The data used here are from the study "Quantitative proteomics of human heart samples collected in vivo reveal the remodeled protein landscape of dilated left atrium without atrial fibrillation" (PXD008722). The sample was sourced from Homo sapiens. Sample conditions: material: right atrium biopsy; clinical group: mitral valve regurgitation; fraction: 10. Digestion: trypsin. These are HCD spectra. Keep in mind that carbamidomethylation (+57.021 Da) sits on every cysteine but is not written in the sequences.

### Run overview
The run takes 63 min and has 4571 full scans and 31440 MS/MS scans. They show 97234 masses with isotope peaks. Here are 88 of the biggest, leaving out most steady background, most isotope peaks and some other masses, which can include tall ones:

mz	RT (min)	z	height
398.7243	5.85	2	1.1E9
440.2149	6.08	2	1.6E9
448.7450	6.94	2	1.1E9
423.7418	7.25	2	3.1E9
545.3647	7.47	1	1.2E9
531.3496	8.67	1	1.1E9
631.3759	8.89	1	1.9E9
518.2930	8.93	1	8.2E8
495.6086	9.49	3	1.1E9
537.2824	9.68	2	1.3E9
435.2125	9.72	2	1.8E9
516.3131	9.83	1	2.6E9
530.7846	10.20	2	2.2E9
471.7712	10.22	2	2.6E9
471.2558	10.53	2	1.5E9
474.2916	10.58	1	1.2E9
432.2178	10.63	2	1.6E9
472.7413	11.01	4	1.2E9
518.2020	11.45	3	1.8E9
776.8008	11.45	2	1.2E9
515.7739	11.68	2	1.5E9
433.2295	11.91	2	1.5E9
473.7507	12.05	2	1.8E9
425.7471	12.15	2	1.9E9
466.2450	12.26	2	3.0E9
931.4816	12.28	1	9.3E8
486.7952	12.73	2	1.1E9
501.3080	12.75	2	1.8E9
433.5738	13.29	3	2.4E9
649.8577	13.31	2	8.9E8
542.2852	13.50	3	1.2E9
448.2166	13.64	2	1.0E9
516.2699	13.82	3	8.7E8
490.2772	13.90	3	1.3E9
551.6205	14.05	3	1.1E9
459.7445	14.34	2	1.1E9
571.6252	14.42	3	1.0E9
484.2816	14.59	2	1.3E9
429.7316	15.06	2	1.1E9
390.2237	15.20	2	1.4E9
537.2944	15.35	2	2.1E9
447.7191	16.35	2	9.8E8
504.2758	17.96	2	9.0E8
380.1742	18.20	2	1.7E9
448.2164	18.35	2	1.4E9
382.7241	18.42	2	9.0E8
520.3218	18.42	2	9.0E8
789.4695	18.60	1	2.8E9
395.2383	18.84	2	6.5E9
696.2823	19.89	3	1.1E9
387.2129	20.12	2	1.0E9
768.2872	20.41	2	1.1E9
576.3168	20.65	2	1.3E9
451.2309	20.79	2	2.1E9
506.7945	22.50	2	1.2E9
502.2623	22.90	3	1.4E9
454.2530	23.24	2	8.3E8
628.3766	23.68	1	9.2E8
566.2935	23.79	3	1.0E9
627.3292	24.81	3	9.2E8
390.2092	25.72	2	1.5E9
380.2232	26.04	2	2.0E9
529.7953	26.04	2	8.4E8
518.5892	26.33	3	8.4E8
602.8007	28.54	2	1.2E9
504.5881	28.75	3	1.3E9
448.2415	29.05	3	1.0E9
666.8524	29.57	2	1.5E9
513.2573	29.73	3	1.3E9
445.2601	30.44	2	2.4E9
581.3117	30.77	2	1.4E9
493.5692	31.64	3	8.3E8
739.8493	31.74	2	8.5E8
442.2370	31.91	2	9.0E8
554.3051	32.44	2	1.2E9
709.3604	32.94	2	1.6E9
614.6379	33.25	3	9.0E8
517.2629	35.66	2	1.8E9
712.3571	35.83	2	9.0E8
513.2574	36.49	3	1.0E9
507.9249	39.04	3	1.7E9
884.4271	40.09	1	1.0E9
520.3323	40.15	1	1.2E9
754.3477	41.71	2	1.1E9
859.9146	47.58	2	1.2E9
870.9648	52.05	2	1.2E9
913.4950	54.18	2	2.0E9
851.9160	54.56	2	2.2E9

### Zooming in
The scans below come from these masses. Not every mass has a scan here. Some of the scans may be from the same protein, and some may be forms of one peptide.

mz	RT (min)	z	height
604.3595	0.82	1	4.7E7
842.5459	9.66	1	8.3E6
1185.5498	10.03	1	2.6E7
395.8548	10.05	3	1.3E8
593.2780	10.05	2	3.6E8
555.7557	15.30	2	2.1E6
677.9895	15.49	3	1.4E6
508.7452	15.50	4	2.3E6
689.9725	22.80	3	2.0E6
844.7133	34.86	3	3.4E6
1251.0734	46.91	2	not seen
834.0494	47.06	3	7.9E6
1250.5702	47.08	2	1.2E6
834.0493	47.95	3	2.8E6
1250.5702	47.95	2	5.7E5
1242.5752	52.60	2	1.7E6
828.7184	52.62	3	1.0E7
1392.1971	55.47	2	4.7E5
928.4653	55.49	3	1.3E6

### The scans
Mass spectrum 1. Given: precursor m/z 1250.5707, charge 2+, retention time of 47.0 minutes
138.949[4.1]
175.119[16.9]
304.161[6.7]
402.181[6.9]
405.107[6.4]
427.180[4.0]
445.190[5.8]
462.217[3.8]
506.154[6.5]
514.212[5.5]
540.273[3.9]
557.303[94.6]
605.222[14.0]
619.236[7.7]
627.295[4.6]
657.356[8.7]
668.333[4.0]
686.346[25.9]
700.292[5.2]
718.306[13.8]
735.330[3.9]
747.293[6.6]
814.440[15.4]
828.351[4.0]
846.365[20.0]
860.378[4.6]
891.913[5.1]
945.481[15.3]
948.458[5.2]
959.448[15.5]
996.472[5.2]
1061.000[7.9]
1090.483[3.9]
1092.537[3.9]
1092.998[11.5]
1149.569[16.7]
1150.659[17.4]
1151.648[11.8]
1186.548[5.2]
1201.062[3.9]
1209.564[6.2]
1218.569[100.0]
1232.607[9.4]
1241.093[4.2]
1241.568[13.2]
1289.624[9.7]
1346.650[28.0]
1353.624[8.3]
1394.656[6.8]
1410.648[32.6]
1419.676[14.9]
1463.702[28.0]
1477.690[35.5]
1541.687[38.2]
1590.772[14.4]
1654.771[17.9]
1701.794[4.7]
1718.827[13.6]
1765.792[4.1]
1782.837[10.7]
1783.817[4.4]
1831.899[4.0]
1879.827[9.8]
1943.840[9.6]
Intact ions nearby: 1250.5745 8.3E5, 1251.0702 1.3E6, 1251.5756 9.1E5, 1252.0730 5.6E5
Identified fragments:
m/z 175.119: y1
m/z 304.161: y2
m/z 557.303: y5
m/z 686.346: y6
m/z 814.440: y7
m/z 945.481: y8
m/z 1149.569: y10
m/z 1353.624: y12
m/z 1410.648: y13
m/z 1541.687: y14
m/z 1654.771: y15
m/z 1782.837: y16
m/z 891.913: y16^2
m/z 948.458: y17^2
m/z 1092.998: y19^2
m/z 445.190: b4
m/z 605.222: b5
m/z 718.306: b6
m/z 846.365: b7
m/z 959.448: b8
m/z 1090.483: b9
m/z 1943.840: b17
m/z 540.273: y5-NH3
m/z 668.333: y6-H2O
m/z 1232.607: y11-CH4SO
m/z 1289.624: y12-CH4SO
m/z 1346.650: y13-CH4SO
m/z 1477.690: y14-CH4SO
m/z 1590.772: y15-CH4SO
m/z 1718.827: y16-CH4SO
m/z 1765.792: y16-NH3
m/z 1061.000: y19-CH4SO^2
m/z 427.180: b4-H2O
m/z 700.292: b6-H2O
m/z 828.351: b7-H2O
m/z 1879.827: b17-CH4SO
m/z 1218.569: parent-CH4SO^2
m/z 1241.568: parent-H2O^2
m/z 402.181: int(CIQ)
m/z 405.107: int(DEC)
m/z 506.154: int(TDEC)
Call: VTDECIQIMGGM(ox)GFMKEPGVER
Posterior probability: 99%
Not ruled out: n/a
Protein: Very long-chain specific acyl-CoA dehydrogenase, mitochondrial (ACADVL, P49748)

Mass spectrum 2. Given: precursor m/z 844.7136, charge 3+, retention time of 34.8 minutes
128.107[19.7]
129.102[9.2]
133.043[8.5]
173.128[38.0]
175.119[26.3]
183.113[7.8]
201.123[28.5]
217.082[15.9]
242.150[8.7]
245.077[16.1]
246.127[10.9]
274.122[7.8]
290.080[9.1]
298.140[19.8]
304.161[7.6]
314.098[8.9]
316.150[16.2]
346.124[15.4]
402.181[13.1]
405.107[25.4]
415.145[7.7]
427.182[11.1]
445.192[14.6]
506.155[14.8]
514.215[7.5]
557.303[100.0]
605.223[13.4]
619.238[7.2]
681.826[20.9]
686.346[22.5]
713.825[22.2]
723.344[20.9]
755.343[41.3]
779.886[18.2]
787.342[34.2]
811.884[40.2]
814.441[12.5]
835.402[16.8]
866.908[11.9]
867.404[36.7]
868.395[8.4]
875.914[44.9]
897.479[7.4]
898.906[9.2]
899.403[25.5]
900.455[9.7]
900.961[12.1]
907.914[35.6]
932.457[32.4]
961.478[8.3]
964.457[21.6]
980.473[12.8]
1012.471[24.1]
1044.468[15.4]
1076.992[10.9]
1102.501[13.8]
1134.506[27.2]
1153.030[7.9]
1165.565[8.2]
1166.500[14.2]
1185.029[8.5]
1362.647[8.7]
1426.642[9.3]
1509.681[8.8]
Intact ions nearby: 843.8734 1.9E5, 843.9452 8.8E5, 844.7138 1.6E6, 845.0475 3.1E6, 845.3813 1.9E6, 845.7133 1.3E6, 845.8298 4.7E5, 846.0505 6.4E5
Identified fragments:
m/z 175.119: y1
m/z 304.161: y2
m/z 557.303: y5
m/z 686.346: y6
m/z 814.441: y7
m/z 1426.642: y13
m/z 713.825: y13^2
m/z 787.342: y14^2
m/z 907.914: y16^2
m/z 964.457: y17^2
m/z 1044.468: y18^2
m/z 1166.500: y20^2
m/z 201.123: b2
m/z 316.150: b3
m/z 445.192: b4
m/z 605.223: b5
m/z 1509.681: y14-CH4SO
m/z 755.343: y14-CH4SO^2
m/z 875.914: y16-CH4SO^2
m/z 898.906: y16-H2O^2
m/z 899.403: y16-NH3^2
m/z 932.457: y17-CH4SO^2
m/z 1012.471: y18-CH4SO^2
m/z 1134.506: y20-CH4SO^2
m/z 183.113: b2-H2O
m/z 298.140: b3-H2O
m/z 427.182: b4-H2O
m/z 173.128: a2
m/z 217.082: int(TD)
m/z 242.150: int(IQ)
m/z 245.077: int(DE)
m/z 246.127: int(CI-CO)
m/z 274.122: int(CI)
m/z 290.080: int(EC)
m/z 346.124: int(TDE)
m/z 402.181: int(CIQ)
m/z 405.107: int(DEC)
m/z 506.155: int(TDEC)
m/z 133.043: imm(C(cam))
Call: VTDECIQIM(ox)GGM(diox)GFMKEPGVER
Posterior probability: 35%
Not ruled out: VTDECIQIM(ox)GGMGFM(diox)KEPGVER, 25%; VTDECIQIMGGM(diox)GFM(ox)KEPGVER, 25%
Same sequence; the site is what is uncertain.
Protein: Very long-chain specific acyl-CoA dehydrogenase, mitochondrial (ACADVL, P49748)

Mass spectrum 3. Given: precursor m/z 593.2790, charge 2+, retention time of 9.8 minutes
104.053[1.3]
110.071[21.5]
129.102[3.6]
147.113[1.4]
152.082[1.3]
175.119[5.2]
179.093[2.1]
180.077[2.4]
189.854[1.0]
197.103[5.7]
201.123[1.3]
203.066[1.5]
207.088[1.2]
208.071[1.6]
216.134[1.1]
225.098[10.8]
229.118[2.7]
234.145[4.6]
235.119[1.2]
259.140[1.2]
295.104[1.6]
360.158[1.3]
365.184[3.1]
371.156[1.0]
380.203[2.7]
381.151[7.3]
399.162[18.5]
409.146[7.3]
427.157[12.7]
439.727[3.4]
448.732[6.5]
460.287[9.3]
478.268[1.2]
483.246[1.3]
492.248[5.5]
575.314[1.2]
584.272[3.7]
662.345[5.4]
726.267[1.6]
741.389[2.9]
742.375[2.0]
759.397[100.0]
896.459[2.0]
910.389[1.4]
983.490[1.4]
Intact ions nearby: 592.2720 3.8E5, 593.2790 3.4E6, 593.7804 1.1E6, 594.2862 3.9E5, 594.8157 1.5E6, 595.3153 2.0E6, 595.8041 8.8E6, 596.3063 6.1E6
Identified fragments:
m/z 175.119: y1
m/z 460.287: y4
m/z 575.314: y5
m/z 662.345: y6
m/z 759.397: y7
m/z 380.203: y7^2
m/z 896.459: y8
m/z 448.732: y8^2
m/z 983.490: y9
m/z 492.248: y9^2
m/z 203.066: b2
m/z 427.157: b4
m/z 726.267: b7
m/z 910.389: b9
m/z 259.140: y2-NH3
m/z 741.389: y7-H2O
m/z 742.375: y7-NH3
m/z 439.727: y8-H2O^2
m/z 483.246: y9-H2O^2
m/z 409.146: b4-H2O
m/z 399.162: a4
m/z 584.272: parent-H2O^2
m/z 197.103: int(SH-CO)
m/z 207.088: int(SH-H2O)
m/z 225.098: int(SH)
m/z 235.119: int(HP)
m/z 371.156: int(PSDA)
m/z 110.071: imm(H)
Call: SDSHPSDALTR
Posterior probability: 99%
Not ruled out: n/a
Protein: Very long-chain specific acyl-CoA dehydrogenase, mitochondrial (ACADVL, P49748)

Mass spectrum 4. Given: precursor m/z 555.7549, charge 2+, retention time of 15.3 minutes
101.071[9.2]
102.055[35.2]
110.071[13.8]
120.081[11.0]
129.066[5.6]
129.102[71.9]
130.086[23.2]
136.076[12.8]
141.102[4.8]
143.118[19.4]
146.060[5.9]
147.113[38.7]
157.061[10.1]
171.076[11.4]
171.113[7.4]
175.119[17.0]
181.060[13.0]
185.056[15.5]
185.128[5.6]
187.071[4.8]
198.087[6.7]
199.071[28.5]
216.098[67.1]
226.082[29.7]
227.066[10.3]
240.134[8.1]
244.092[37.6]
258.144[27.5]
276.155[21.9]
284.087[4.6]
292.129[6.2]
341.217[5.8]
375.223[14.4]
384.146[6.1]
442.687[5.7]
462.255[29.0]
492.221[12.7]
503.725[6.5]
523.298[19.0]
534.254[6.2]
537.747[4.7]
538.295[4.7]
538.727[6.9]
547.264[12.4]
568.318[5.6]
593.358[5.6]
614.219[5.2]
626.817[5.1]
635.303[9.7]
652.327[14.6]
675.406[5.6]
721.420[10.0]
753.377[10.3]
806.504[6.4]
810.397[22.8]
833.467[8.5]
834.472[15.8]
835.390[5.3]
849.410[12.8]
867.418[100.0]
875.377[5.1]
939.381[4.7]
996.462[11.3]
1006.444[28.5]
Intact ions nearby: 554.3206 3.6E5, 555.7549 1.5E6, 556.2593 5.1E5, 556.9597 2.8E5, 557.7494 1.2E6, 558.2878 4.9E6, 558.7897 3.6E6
Identified fragments:
m/z 147.113: y1
m/z 276.155: y2
m/z 375.223: y3
m/z 462.255: y4
m/z 652.327: y5
m/z 753.377: y6
m/z 810.397: y7
m/z 867.418: y8
m/z 996.462: y9
m/z 244.092: b2
m/z 129.102: y1-H2O
m/z 130.086: y1-NH3
m/z 258.144: y2-H2O
m/z 635.303: y5-NH3
m/z 849.410: y8-H2O
m/z 226.082: b2-H2O
m/z 227.066: b2-NH3
m/z 284.087: b3-NH3
m/z 216.098: a2
m/z 187.071: int(EG)
m/z 292.129: int(TW(kyn))
m/z 102.055: imm(E)
Call: NEGGTW(kyn)SVEK
Posterior probability: 90%
Not ruled out: n/a
Protein: Methanethiol oxidase (SELENBP1, Q13228)

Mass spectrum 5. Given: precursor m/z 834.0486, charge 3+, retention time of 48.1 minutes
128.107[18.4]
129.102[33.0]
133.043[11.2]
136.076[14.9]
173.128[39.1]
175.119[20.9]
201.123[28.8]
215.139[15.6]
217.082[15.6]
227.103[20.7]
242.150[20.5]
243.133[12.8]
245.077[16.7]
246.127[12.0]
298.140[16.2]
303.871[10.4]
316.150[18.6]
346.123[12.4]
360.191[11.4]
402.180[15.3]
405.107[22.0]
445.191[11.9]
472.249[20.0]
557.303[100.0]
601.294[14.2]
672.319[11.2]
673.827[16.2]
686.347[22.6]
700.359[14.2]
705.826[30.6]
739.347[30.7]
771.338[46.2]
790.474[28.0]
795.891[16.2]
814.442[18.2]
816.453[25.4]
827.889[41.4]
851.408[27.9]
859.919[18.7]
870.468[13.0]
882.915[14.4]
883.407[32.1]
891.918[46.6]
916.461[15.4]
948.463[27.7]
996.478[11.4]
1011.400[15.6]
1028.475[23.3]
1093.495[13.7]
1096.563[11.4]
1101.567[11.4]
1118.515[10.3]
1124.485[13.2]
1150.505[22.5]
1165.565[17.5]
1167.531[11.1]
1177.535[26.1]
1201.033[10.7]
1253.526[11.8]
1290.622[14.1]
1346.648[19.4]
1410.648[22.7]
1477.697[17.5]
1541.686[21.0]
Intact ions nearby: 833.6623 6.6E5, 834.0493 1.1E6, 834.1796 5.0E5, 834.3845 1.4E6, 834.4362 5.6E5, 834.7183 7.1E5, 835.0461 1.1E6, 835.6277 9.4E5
Same neutral mass as scan 1, at another charge. A modification may sit on another residue here, which would move the fragments between the two sites. Shared peaks include that scan's y1, y5, y6, y7, y13, y14, y16^2 and y17^2.
Identified fragments:
m/z 175.119: y1
m/z 557.303: y5
m/z 686.347: y6
m/z 814.442: y7
m/z 1165.565: y10
m/z 1410.648: y13
m/z 705.826: y13^2
m/z 1541.686: y14
m/z 827.889: y15^2
m/z 891.918: y16^2
m/z 948.463: y17^2
m/z 1028.475: y18^2
m/z 1150.505: y20^2
m/z 1201.033: y21^2
m/z 201.123: b2
m/z 316.150: b3
m/z 445.191: b4
m/z 1101.567: y10-CH4SO
m/z 1346.648: y13-CH4SO
m/z 673.827: y13-CH4SO^2
m/z 1477.697: y14-CH4SO
m/z 795.891: y15-CH4SO^2
m/z 859.919: y16-CH4SO^2
m/z 882.915: y16-H2O^2
m/z 883.407: y16-NH3^2
m/z 916.461: y17-CH4SO^2
m/z 996.478: y18-CH4SO^2
m/z 1118.515: y20-CH4SO^2
m/z 298.140: b3-H2O
m/z 173.128: a2
m/z 217.082: int(TD)
m/z 227.103: int(EP)
m/z 242.150: int(IQ)
m/z 245.077: int(DE)
m/z 346.123: int(TDE)
m/z 402.180: int(CIQ)
m/z 405.107: int(DEC)
m/z 133.043: imm(C(cam))
Call: VTDECIQIMGGMGFM(ox)KEPGVER
Posterior probability: 95%
Not ruled out: n/a
Protein: Very long-chain specific acyl-CoA dehydrogenase, mitochondrial (ACADVL, P49748)

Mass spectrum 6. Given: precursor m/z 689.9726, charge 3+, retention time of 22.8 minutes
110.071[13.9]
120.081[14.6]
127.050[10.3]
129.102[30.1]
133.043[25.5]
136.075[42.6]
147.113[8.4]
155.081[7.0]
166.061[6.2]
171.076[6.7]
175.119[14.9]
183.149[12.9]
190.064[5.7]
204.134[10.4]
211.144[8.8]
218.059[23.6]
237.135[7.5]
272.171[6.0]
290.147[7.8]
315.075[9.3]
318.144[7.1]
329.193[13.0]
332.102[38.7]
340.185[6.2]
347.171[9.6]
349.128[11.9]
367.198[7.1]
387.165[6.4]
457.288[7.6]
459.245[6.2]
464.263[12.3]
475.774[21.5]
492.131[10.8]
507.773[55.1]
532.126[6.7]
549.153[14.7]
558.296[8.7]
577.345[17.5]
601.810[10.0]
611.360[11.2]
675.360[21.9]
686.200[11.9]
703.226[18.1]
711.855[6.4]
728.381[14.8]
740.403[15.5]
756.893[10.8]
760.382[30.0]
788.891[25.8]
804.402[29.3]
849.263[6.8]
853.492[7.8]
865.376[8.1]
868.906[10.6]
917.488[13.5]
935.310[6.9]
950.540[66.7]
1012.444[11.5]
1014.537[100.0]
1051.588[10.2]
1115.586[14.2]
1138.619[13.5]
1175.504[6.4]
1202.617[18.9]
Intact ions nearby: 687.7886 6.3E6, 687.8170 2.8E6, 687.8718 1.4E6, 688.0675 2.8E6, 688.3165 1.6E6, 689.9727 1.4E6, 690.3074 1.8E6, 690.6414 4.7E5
Identified fragments:
m/z 175.119: y1
m/z 272.171: y2
m/z 329.193: y3
m/z 457.288: y4
m/z 675.360: y6
m/z 804.402: y7
m/z 917.488: y8
m/z 459.245: y8^2
m/z 1014.537: y9
m/z 507.773: y9^2
m/z 1115.586: y10
m/z 558.296: y10^2
m/z 1202.617: y11
m/z 601.810: y11^2
m/z 711.855: y13^2
m/z 760.382: y14^2
m/z 788.891: y15^2
m/z 868.906: y16^2
m/z 218.059: b2
m/z 332.102: b3
m/z 492.131: b4
m/z 549.153: b5
m/z 703.226: b7
m/z 611.360: y6-CH4SO
m/z 740.403: y7-CH4SO
m/z 853.492: y8-CH4SO
m/z 950.540: y9-CH4SO
m/z 475.774: y9-CH4SO^2
m/z 1051.588: y10-CH4SO
m/z 1138.619: y11-CH4SO
m/z 728.381: y14-CH4SO^2
m/z 756.893: y15-CH4SO^2
m/z 315.075: b3-NH3
m/z 532.126: b5-NH3
m/z 686.200: b7-NH3
m/z 849.263: b8-NH3
m/z 935.310: b9-H2O
m/z 133.043: a1
m/z 190.064: a2
m/z 155.081: int(GP)
m/z 183.149: int(PL-CO)
m/z 211.144: int(PL)
m/z 318.144: int(PGY)
m/z 340.185: int(PLE)
m/z 347.171: int(AM(ox)K)
m/z 136.075: imm(Y)
Call: CGNCGPGYSTPLEAM(ox)KGPR
Posterior probability: 99%
Not ruled out: n/a
Protein: Methanethiol oxidase (SELENBP1, Q13228)

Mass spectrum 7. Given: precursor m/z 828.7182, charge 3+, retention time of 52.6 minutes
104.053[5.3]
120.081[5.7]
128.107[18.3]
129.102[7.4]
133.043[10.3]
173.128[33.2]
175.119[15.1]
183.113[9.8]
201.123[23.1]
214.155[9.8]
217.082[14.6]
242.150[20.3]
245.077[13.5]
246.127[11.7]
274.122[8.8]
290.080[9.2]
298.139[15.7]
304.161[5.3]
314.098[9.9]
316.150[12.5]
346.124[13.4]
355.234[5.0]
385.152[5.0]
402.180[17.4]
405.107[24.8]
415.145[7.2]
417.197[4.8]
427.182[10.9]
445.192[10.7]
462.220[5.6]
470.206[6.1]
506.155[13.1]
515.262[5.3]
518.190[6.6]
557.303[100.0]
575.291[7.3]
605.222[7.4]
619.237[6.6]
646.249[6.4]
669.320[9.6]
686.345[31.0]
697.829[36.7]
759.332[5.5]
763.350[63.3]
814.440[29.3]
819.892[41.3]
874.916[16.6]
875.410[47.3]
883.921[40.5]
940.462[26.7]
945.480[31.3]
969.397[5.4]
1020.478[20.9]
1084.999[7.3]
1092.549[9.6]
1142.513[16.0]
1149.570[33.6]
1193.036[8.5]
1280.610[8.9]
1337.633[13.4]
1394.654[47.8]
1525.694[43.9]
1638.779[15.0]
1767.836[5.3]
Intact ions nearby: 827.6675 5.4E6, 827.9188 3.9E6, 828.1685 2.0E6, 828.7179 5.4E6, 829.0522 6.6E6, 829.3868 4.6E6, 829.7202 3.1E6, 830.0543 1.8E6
Against scan 5, the neutral mass is about 15.99 Da lighter. Shared peaks include scan 5's b2, b3, b4, y1, y5, y6 and y7. Moved by the same mass, divided by the ion's charge: that scan's y10 to 1149.570, y13 to 1394.654, y13^2 to 697.829, y14 to 1525.694, y15^2 to 819.892.
Identified fragments:
m/z 175.119: y1
m/z 304.161: y2
m/z 557.303: y5
m/z 686.345: y6
m/z 814.440: y7
m/z 945.480: y8
m/z 1092.549: y9
m/z 1149.570: y10
m/z 575.291: y10^2
m/z 1280.610: y11
m/z 1337.633: y12
m/z 669.320: y12^2
m/z 1394.654: y13
m/z 697.829: y13^2
m/z 1525.694: y14
m/z 763.350: y14^2
m/z 1638.779: y15
m/z 819.892: y15^2
m/z 883.921: y16^2
m/z 940.462: y17^2
m/z 1020.478: y18^2
m/z 1084.999: y19^2
m/z 1142.513: y20^2
m/z 1193.036: y21^2
m/z 201.123: b2
m/z 316.150: b3
m/z 445.192: b4
m/z 605.222: b5
m/z 874.916: y16-H2O^2
m/z 875.410: y16-NH3^2
m/z 183.113: b2-H2O
m/z 298.139: b3-H2O
m/z 427.182: b4-H2O
m/z 173.128: a2
m/z 417.197: a4
m/z 214.155: int(IQ-CO)
m/z 217.082: int(TD)
m/z 242.150: int(IQ)
m/z 245.077: int(DE)
m/z 246.127: int(CI-CO)
m/z 274.122: int(CI)
m/z 290.080: int(EC)
m/z 346.124: int(TDE)
m/z 355.234: int(IQI)
m/z 402.180: int(CIQ)
m/z 405.107: int(DEC)
m/z 506.155: int(TDEC)
m/z 515.262: int(CIQI)
m/z 518.190: int(DECI)
m/z 104.053: imm(M)
m/z 120.081: imm(F)
m/z 133.043: imm(C(cam))
Call: VTDECIQIMGGMGFMKEPGVER
Posterior probability: 99%
Not ruled out: n/a
Protein: Very long-chain specific acyl-CoA dehydrogenase, mitochondrial (ACADVL, P49748)

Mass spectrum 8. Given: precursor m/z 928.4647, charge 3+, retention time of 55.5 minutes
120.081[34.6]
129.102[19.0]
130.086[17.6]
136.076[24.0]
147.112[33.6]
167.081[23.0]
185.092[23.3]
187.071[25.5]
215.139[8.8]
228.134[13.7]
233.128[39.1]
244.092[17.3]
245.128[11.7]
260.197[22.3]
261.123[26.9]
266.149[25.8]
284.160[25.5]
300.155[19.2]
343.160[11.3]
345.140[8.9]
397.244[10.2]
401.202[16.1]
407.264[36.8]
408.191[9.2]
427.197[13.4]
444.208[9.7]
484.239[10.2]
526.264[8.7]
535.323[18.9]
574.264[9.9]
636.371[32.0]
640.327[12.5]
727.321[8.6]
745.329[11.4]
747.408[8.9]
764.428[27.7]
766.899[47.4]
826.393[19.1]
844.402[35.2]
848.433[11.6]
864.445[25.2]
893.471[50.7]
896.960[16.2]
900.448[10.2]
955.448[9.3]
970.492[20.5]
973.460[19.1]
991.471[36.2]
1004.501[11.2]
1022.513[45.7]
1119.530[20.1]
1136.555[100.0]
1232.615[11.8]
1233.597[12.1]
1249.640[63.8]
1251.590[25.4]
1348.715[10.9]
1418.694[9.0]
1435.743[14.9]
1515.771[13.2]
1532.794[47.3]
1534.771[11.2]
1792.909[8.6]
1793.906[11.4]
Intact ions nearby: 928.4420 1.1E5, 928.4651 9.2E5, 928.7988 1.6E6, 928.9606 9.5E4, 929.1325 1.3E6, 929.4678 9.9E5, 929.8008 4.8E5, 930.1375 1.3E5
Identified fragments:
m/z 147.112: y1
m/z 260.197: y2
m/z 407.264: y3
m/z 535.323: y4
m/z 636.371: y5
m/z 764.428: y6
m/z 893.471: y7
m/z 1022.513: y8
m/z 1136.555: y9
m/z 1249.640: y10
m/z 1348.715: y11
m/z 1435.743: y12
m/z 1532.794: y13
m/z 766.899: y13^2
m/z 848.433: y14^2
m/z 1792.909: y15
m/z 896.960: y15^2
m/z 970.492: y16^2
m/z 187.071: b2
m/z 300.155: b3
m/z 401.202: b4
m/z 745.329: b7
m/z 844.402: b8
m/z 991.471: b9
m/z 1251.590: b11
m/z 129.102: y1-H2O
m/z 130.086: y1-NH3
m/z 747.408: y6-NH3
m/z 1004.501: y8-H2O
m/z 1119.530: y9-NH3
m/z 1232.615: y10-NH3
m/z 1515.771: y13-NH3
m/z 484.239: b5-H2O
m/z 727.321: b7-H2O
m/z 826.393: b8-H2O
m/z 973.460: b9-H2O
m/z 167.081: int(PS-H2O)
m/z 185.092: int(PS)
m/z 215.139: int(LT)
m/z 228.134: int(QV)
m/z 233.128: int(PY-CO)
m/z 244.092: int(DQ)
m/z 245.128: int(FP)
m/z 261.123: int(PY)
m/z 266.149: int(PSV-H2O)
m/z 284.160: int(PSV)
m/z 343.160: int(DQV)
m/z 345.140: int(TDQ)
m/z 397.244: int(PSVL)
m/z 408.191: int(FPY)
m/z 444.208: int(TDQV)
m/z 640.327: int(PSVLNE)
m/z 120.081: imm(F)
m/z 136.076: imm(Y)
m/z 1793.906: y15 M+1
Call: GQ(deam)LTTDQVFPYPSVLNEEQTQFLK
Posterior probability: 98%
Not ruled out: n/a
Protein: Very long-chain specific acyl-CoA dehydrogenase, mitochondrial (ACADVL, P49748)

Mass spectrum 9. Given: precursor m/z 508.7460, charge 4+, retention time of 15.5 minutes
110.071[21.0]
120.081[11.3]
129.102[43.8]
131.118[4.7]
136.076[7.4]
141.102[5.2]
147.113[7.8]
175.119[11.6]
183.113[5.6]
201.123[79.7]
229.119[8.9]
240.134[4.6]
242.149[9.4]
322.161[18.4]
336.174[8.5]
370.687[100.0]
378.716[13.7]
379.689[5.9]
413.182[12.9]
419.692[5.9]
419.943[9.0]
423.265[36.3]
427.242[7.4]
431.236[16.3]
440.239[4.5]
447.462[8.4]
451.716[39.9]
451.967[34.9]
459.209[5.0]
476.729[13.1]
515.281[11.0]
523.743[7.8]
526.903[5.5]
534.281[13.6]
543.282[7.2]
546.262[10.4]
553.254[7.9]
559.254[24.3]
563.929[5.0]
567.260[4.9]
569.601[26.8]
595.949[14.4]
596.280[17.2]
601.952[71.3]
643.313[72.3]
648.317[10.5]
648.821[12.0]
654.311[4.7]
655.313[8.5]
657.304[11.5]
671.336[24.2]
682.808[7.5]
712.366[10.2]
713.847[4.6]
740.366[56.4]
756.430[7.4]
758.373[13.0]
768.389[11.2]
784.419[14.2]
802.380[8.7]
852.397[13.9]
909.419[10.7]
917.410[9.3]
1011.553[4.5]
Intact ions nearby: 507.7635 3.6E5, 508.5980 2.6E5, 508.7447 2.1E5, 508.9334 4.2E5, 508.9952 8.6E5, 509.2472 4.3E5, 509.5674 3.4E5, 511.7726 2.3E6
Identified fragments:
m/z 147.113: y1
m/z 534.281: y4
m/z 671.336: y5
m/z 336.174: y5^2
m/z 758.373: y6
m/z 379.689: y6^2
m/z 476.729: y8^2
m/z 682.808: y12^2
m/z 569.601: y14^3
m/z 601.952: y15^3
m/z 451.716: y15^4
m/z 229.119: b2
m/z 129.102: y1-H2O
m/z 654.311: y5-NH3
m/z 740.366: y6-H2O
m/z 370.687: y6-H2O^2
m/z 201.123: a2
m/z 440.239: int(PWR)
m/z 110.071: imm(H)
m/z 451.967: y15^4 M+1
Call: DLPWRPAEDGHSHACRK
Posterior probability: 99%
Not ruled out: n/a
Protein: Laminin subunit beta-2 (LAMB2, P55268)

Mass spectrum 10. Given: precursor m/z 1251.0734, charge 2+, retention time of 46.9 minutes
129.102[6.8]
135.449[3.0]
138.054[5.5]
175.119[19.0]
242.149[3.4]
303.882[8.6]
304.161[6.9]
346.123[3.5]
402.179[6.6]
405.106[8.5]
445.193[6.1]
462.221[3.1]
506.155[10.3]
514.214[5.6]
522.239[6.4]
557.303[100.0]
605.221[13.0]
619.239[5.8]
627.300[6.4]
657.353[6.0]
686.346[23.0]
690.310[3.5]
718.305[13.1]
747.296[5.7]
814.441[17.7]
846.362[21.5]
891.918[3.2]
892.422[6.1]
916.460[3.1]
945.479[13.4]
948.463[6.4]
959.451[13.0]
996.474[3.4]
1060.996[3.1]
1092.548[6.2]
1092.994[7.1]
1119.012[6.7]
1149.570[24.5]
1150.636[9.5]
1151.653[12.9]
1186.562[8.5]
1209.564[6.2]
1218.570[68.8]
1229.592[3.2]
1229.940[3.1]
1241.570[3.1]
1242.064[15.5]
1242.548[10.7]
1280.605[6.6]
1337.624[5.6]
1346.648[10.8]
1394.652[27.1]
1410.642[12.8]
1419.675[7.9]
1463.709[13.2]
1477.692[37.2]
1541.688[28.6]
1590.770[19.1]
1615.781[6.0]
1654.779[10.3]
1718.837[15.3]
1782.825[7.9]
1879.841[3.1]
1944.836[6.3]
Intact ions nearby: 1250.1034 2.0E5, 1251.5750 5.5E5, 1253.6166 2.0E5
Identified fragments:
m/z 175.119: y1
m/z 304.161: y2
m/z 557.303: y5
m/z 686.346: y6
m/z 814.441: y7
m/z 945.479: y8
m/z 1092.548: y9
m/z 1149.570: y10
m/z 1280.605: y11
m/z 1337.624: y12
m/z 1394.652: y13
m/z 1541.688: y14
m/z 1654.779: y15
m/z 1782.825: y16
m/z 891.918: y16^2
m/z 948.463: y17^2
m/z 1092.994: y19^2
m/z 445.193: b4
m/z 605.221: b5
m/z 718.305: b6
m/z 846.362: b7
m/z 959.451: b8
m/z 1477.692: y14-CH4SO
m/z 1590.770: y15-CH4SO
m/z 1718.837: y16-CH4SO
m/z 916.460: y17-CH4SO^2
m/z 1060.996: y19-CH4SO^2
m/z 1879.841: b17-CH4SO
m/z 690.310: a6
m/z 1218.570: parent-CH4SO^2
m/z 1241.570: parent-H2O^2
m/z 1242.064: parent-NH3^2
m/z 242.149: int(IQ)
m/z 346.123: int(TDE)
m/z 402.179: int(CIQ)
m/z 405.106: int(DEC)
m/z 506.155: int(TDEC)
m/z 892.422: y16^2 M+1
Call: VTDECIQIM(ox)GGMGFMKEPGVER as its M+1 isotope
Posterior probability: 99%
Not ruled out: n/a
Protein: Very long-chain specific acyl-CoA dehydrogenase, mitochondrial (ACADVL, P49748)

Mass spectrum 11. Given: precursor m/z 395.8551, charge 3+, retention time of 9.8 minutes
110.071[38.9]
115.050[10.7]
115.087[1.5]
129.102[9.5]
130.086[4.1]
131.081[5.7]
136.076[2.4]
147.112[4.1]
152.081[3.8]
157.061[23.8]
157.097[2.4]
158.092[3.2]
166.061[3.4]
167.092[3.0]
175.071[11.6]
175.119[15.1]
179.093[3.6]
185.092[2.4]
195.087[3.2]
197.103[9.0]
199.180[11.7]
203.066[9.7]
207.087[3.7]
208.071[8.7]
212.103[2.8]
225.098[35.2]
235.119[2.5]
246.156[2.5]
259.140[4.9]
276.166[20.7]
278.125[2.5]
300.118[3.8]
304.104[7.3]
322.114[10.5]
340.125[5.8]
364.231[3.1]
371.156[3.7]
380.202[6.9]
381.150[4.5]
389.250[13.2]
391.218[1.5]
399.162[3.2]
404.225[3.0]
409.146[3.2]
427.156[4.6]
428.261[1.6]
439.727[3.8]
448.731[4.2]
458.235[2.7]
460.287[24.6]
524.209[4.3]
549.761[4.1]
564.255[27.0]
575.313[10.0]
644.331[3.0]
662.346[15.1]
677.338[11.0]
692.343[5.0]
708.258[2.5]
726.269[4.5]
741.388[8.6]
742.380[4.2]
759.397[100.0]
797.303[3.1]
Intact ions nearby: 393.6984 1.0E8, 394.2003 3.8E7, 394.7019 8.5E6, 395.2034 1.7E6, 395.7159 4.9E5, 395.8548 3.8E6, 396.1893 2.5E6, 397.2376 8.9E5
The same neutral mass as scan 3, in a different charge state and at about the same time. The peaks in common include that scan's b7, y1, y4, y5, y6, y7, y7^2 and y8^2.
Identified fragments:
m/z 175.119: y1
m/z 276.166: y2
m/z 389.250: y3
m/z 460.287: y4
m/z 575.313: y5
m/z 662.346: y6
m/z 759.397: y7
m/z 380.202: y7^2
m/z 448.731: y8^2
m/z 549.761: y10^2
m/z 203.066: b2
m/z 427.156: b4
m/z 524.209: b5
m/z 726.269: b7
m/z 797.303: b8
m/z 158.092: y1-NH3
m/z 259.140: y2-NH3
m/z 644.331: y6-H2O
m/z 741.388: y7-H2O
m/z 439.727: y8-H2O^2
m/z 409.146: b4-H2O
m/z 708.258: b7-H2O
m/z 175.071: a2
m/z 399.162: a4
m/z 157.097: int(PS-CO)
m/z 185.092: int(PS)
m/z 197.103: int(SH-CO)
m/z 207.087: int(SH-H2O)
m/z 225.098: int(SH)
m/z 235.119: int(HP)
m/z 300.118: int(PSD)
m/z 322.114: int(DSH-H2O)
m/z 340.125: int(DSH)
m/z 371.156: int(PSDA)
m/z 110.071: imm(H)
Call: SDSHPSDALTR
Posterior probability: 99%
Not ruled out: n/a
Protein: Very long-chain specific acyl-CoA dehydrogenase, mitochondrial (ACADVL, P49748)

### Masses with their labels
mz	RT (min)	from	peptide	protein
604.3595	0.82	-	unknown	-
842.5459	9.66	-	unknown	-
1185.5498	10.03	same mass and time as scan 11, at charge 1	SDSHPSDALTR	ACADVL
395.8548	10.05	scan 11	SDSHPSDALTR	ACADVL
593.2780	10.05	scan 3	SDSHPSDALTR	ACADVL
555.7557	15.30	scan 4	NEGGTW(kyn)SVEK	SELENBP1
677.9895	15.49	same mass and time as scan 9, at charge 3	DLPWRPAEDGHSHACRK	LAMB2
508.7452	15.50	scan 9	DLPWRPAEDGHSHACRK	LAMB2
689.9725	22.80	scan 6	CGNCGPGYSTPLEAM(ox)KGPR	SELENBP1
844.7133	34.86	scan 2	VTDECIQIM(ox)GGM(diox)GFMKEPGVER (site uncertain)	ACADVL
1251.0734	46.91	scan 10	VTDECIQIM(ox)GGMGFMKEPGVER as its M+1 isotope	ACADVL
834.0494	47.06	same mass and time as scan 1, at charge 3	VTDECIQIMGGM(ox)GFMKEPGVER	ACADVL
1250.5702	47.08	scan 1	VTDECIQIMGGM(ox)GFMKEPGVER	ACADVL
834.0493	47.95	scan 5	VTDECIQIMGGMGFM(ox)KEPGVER	ACADVL
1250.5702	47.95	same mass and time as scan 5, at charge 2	VTDECIQIMGGMGFM(ox)KEPGVER	ACADVL
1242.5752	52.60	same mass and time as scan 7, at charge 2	VTDECIQIMGGMGFMKEPGVER	ACADVL
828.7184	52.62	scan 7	VTDECIQIMGGMGFMKEPGVER	ACADVL
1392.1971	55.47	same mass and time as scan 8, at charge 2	GQ(deam)LTTDQVFPYPSVLNEEQTQFLK	ACADVL
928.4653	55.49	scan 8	GQ(deam)LTTDQVFPYPSVLNEEQTQFLK	ACADVL

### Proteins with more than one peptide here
- Scans 1, 2, 3, 5, 7, 8, 10 and 11: 3 peptides of Very long-chain specific acyl-CoA dehydrogenase, mitochondrial (ACADVL, P49748). These scans cover residues 52-62, 80-103 and 429-450 of its 655 residues.
- Scans 4 and 6: 2 peptides of Methanethiol oxidase (SELENBP1, Q13228). These scans cover residues 5-23 and 280-289 of its 472 residues.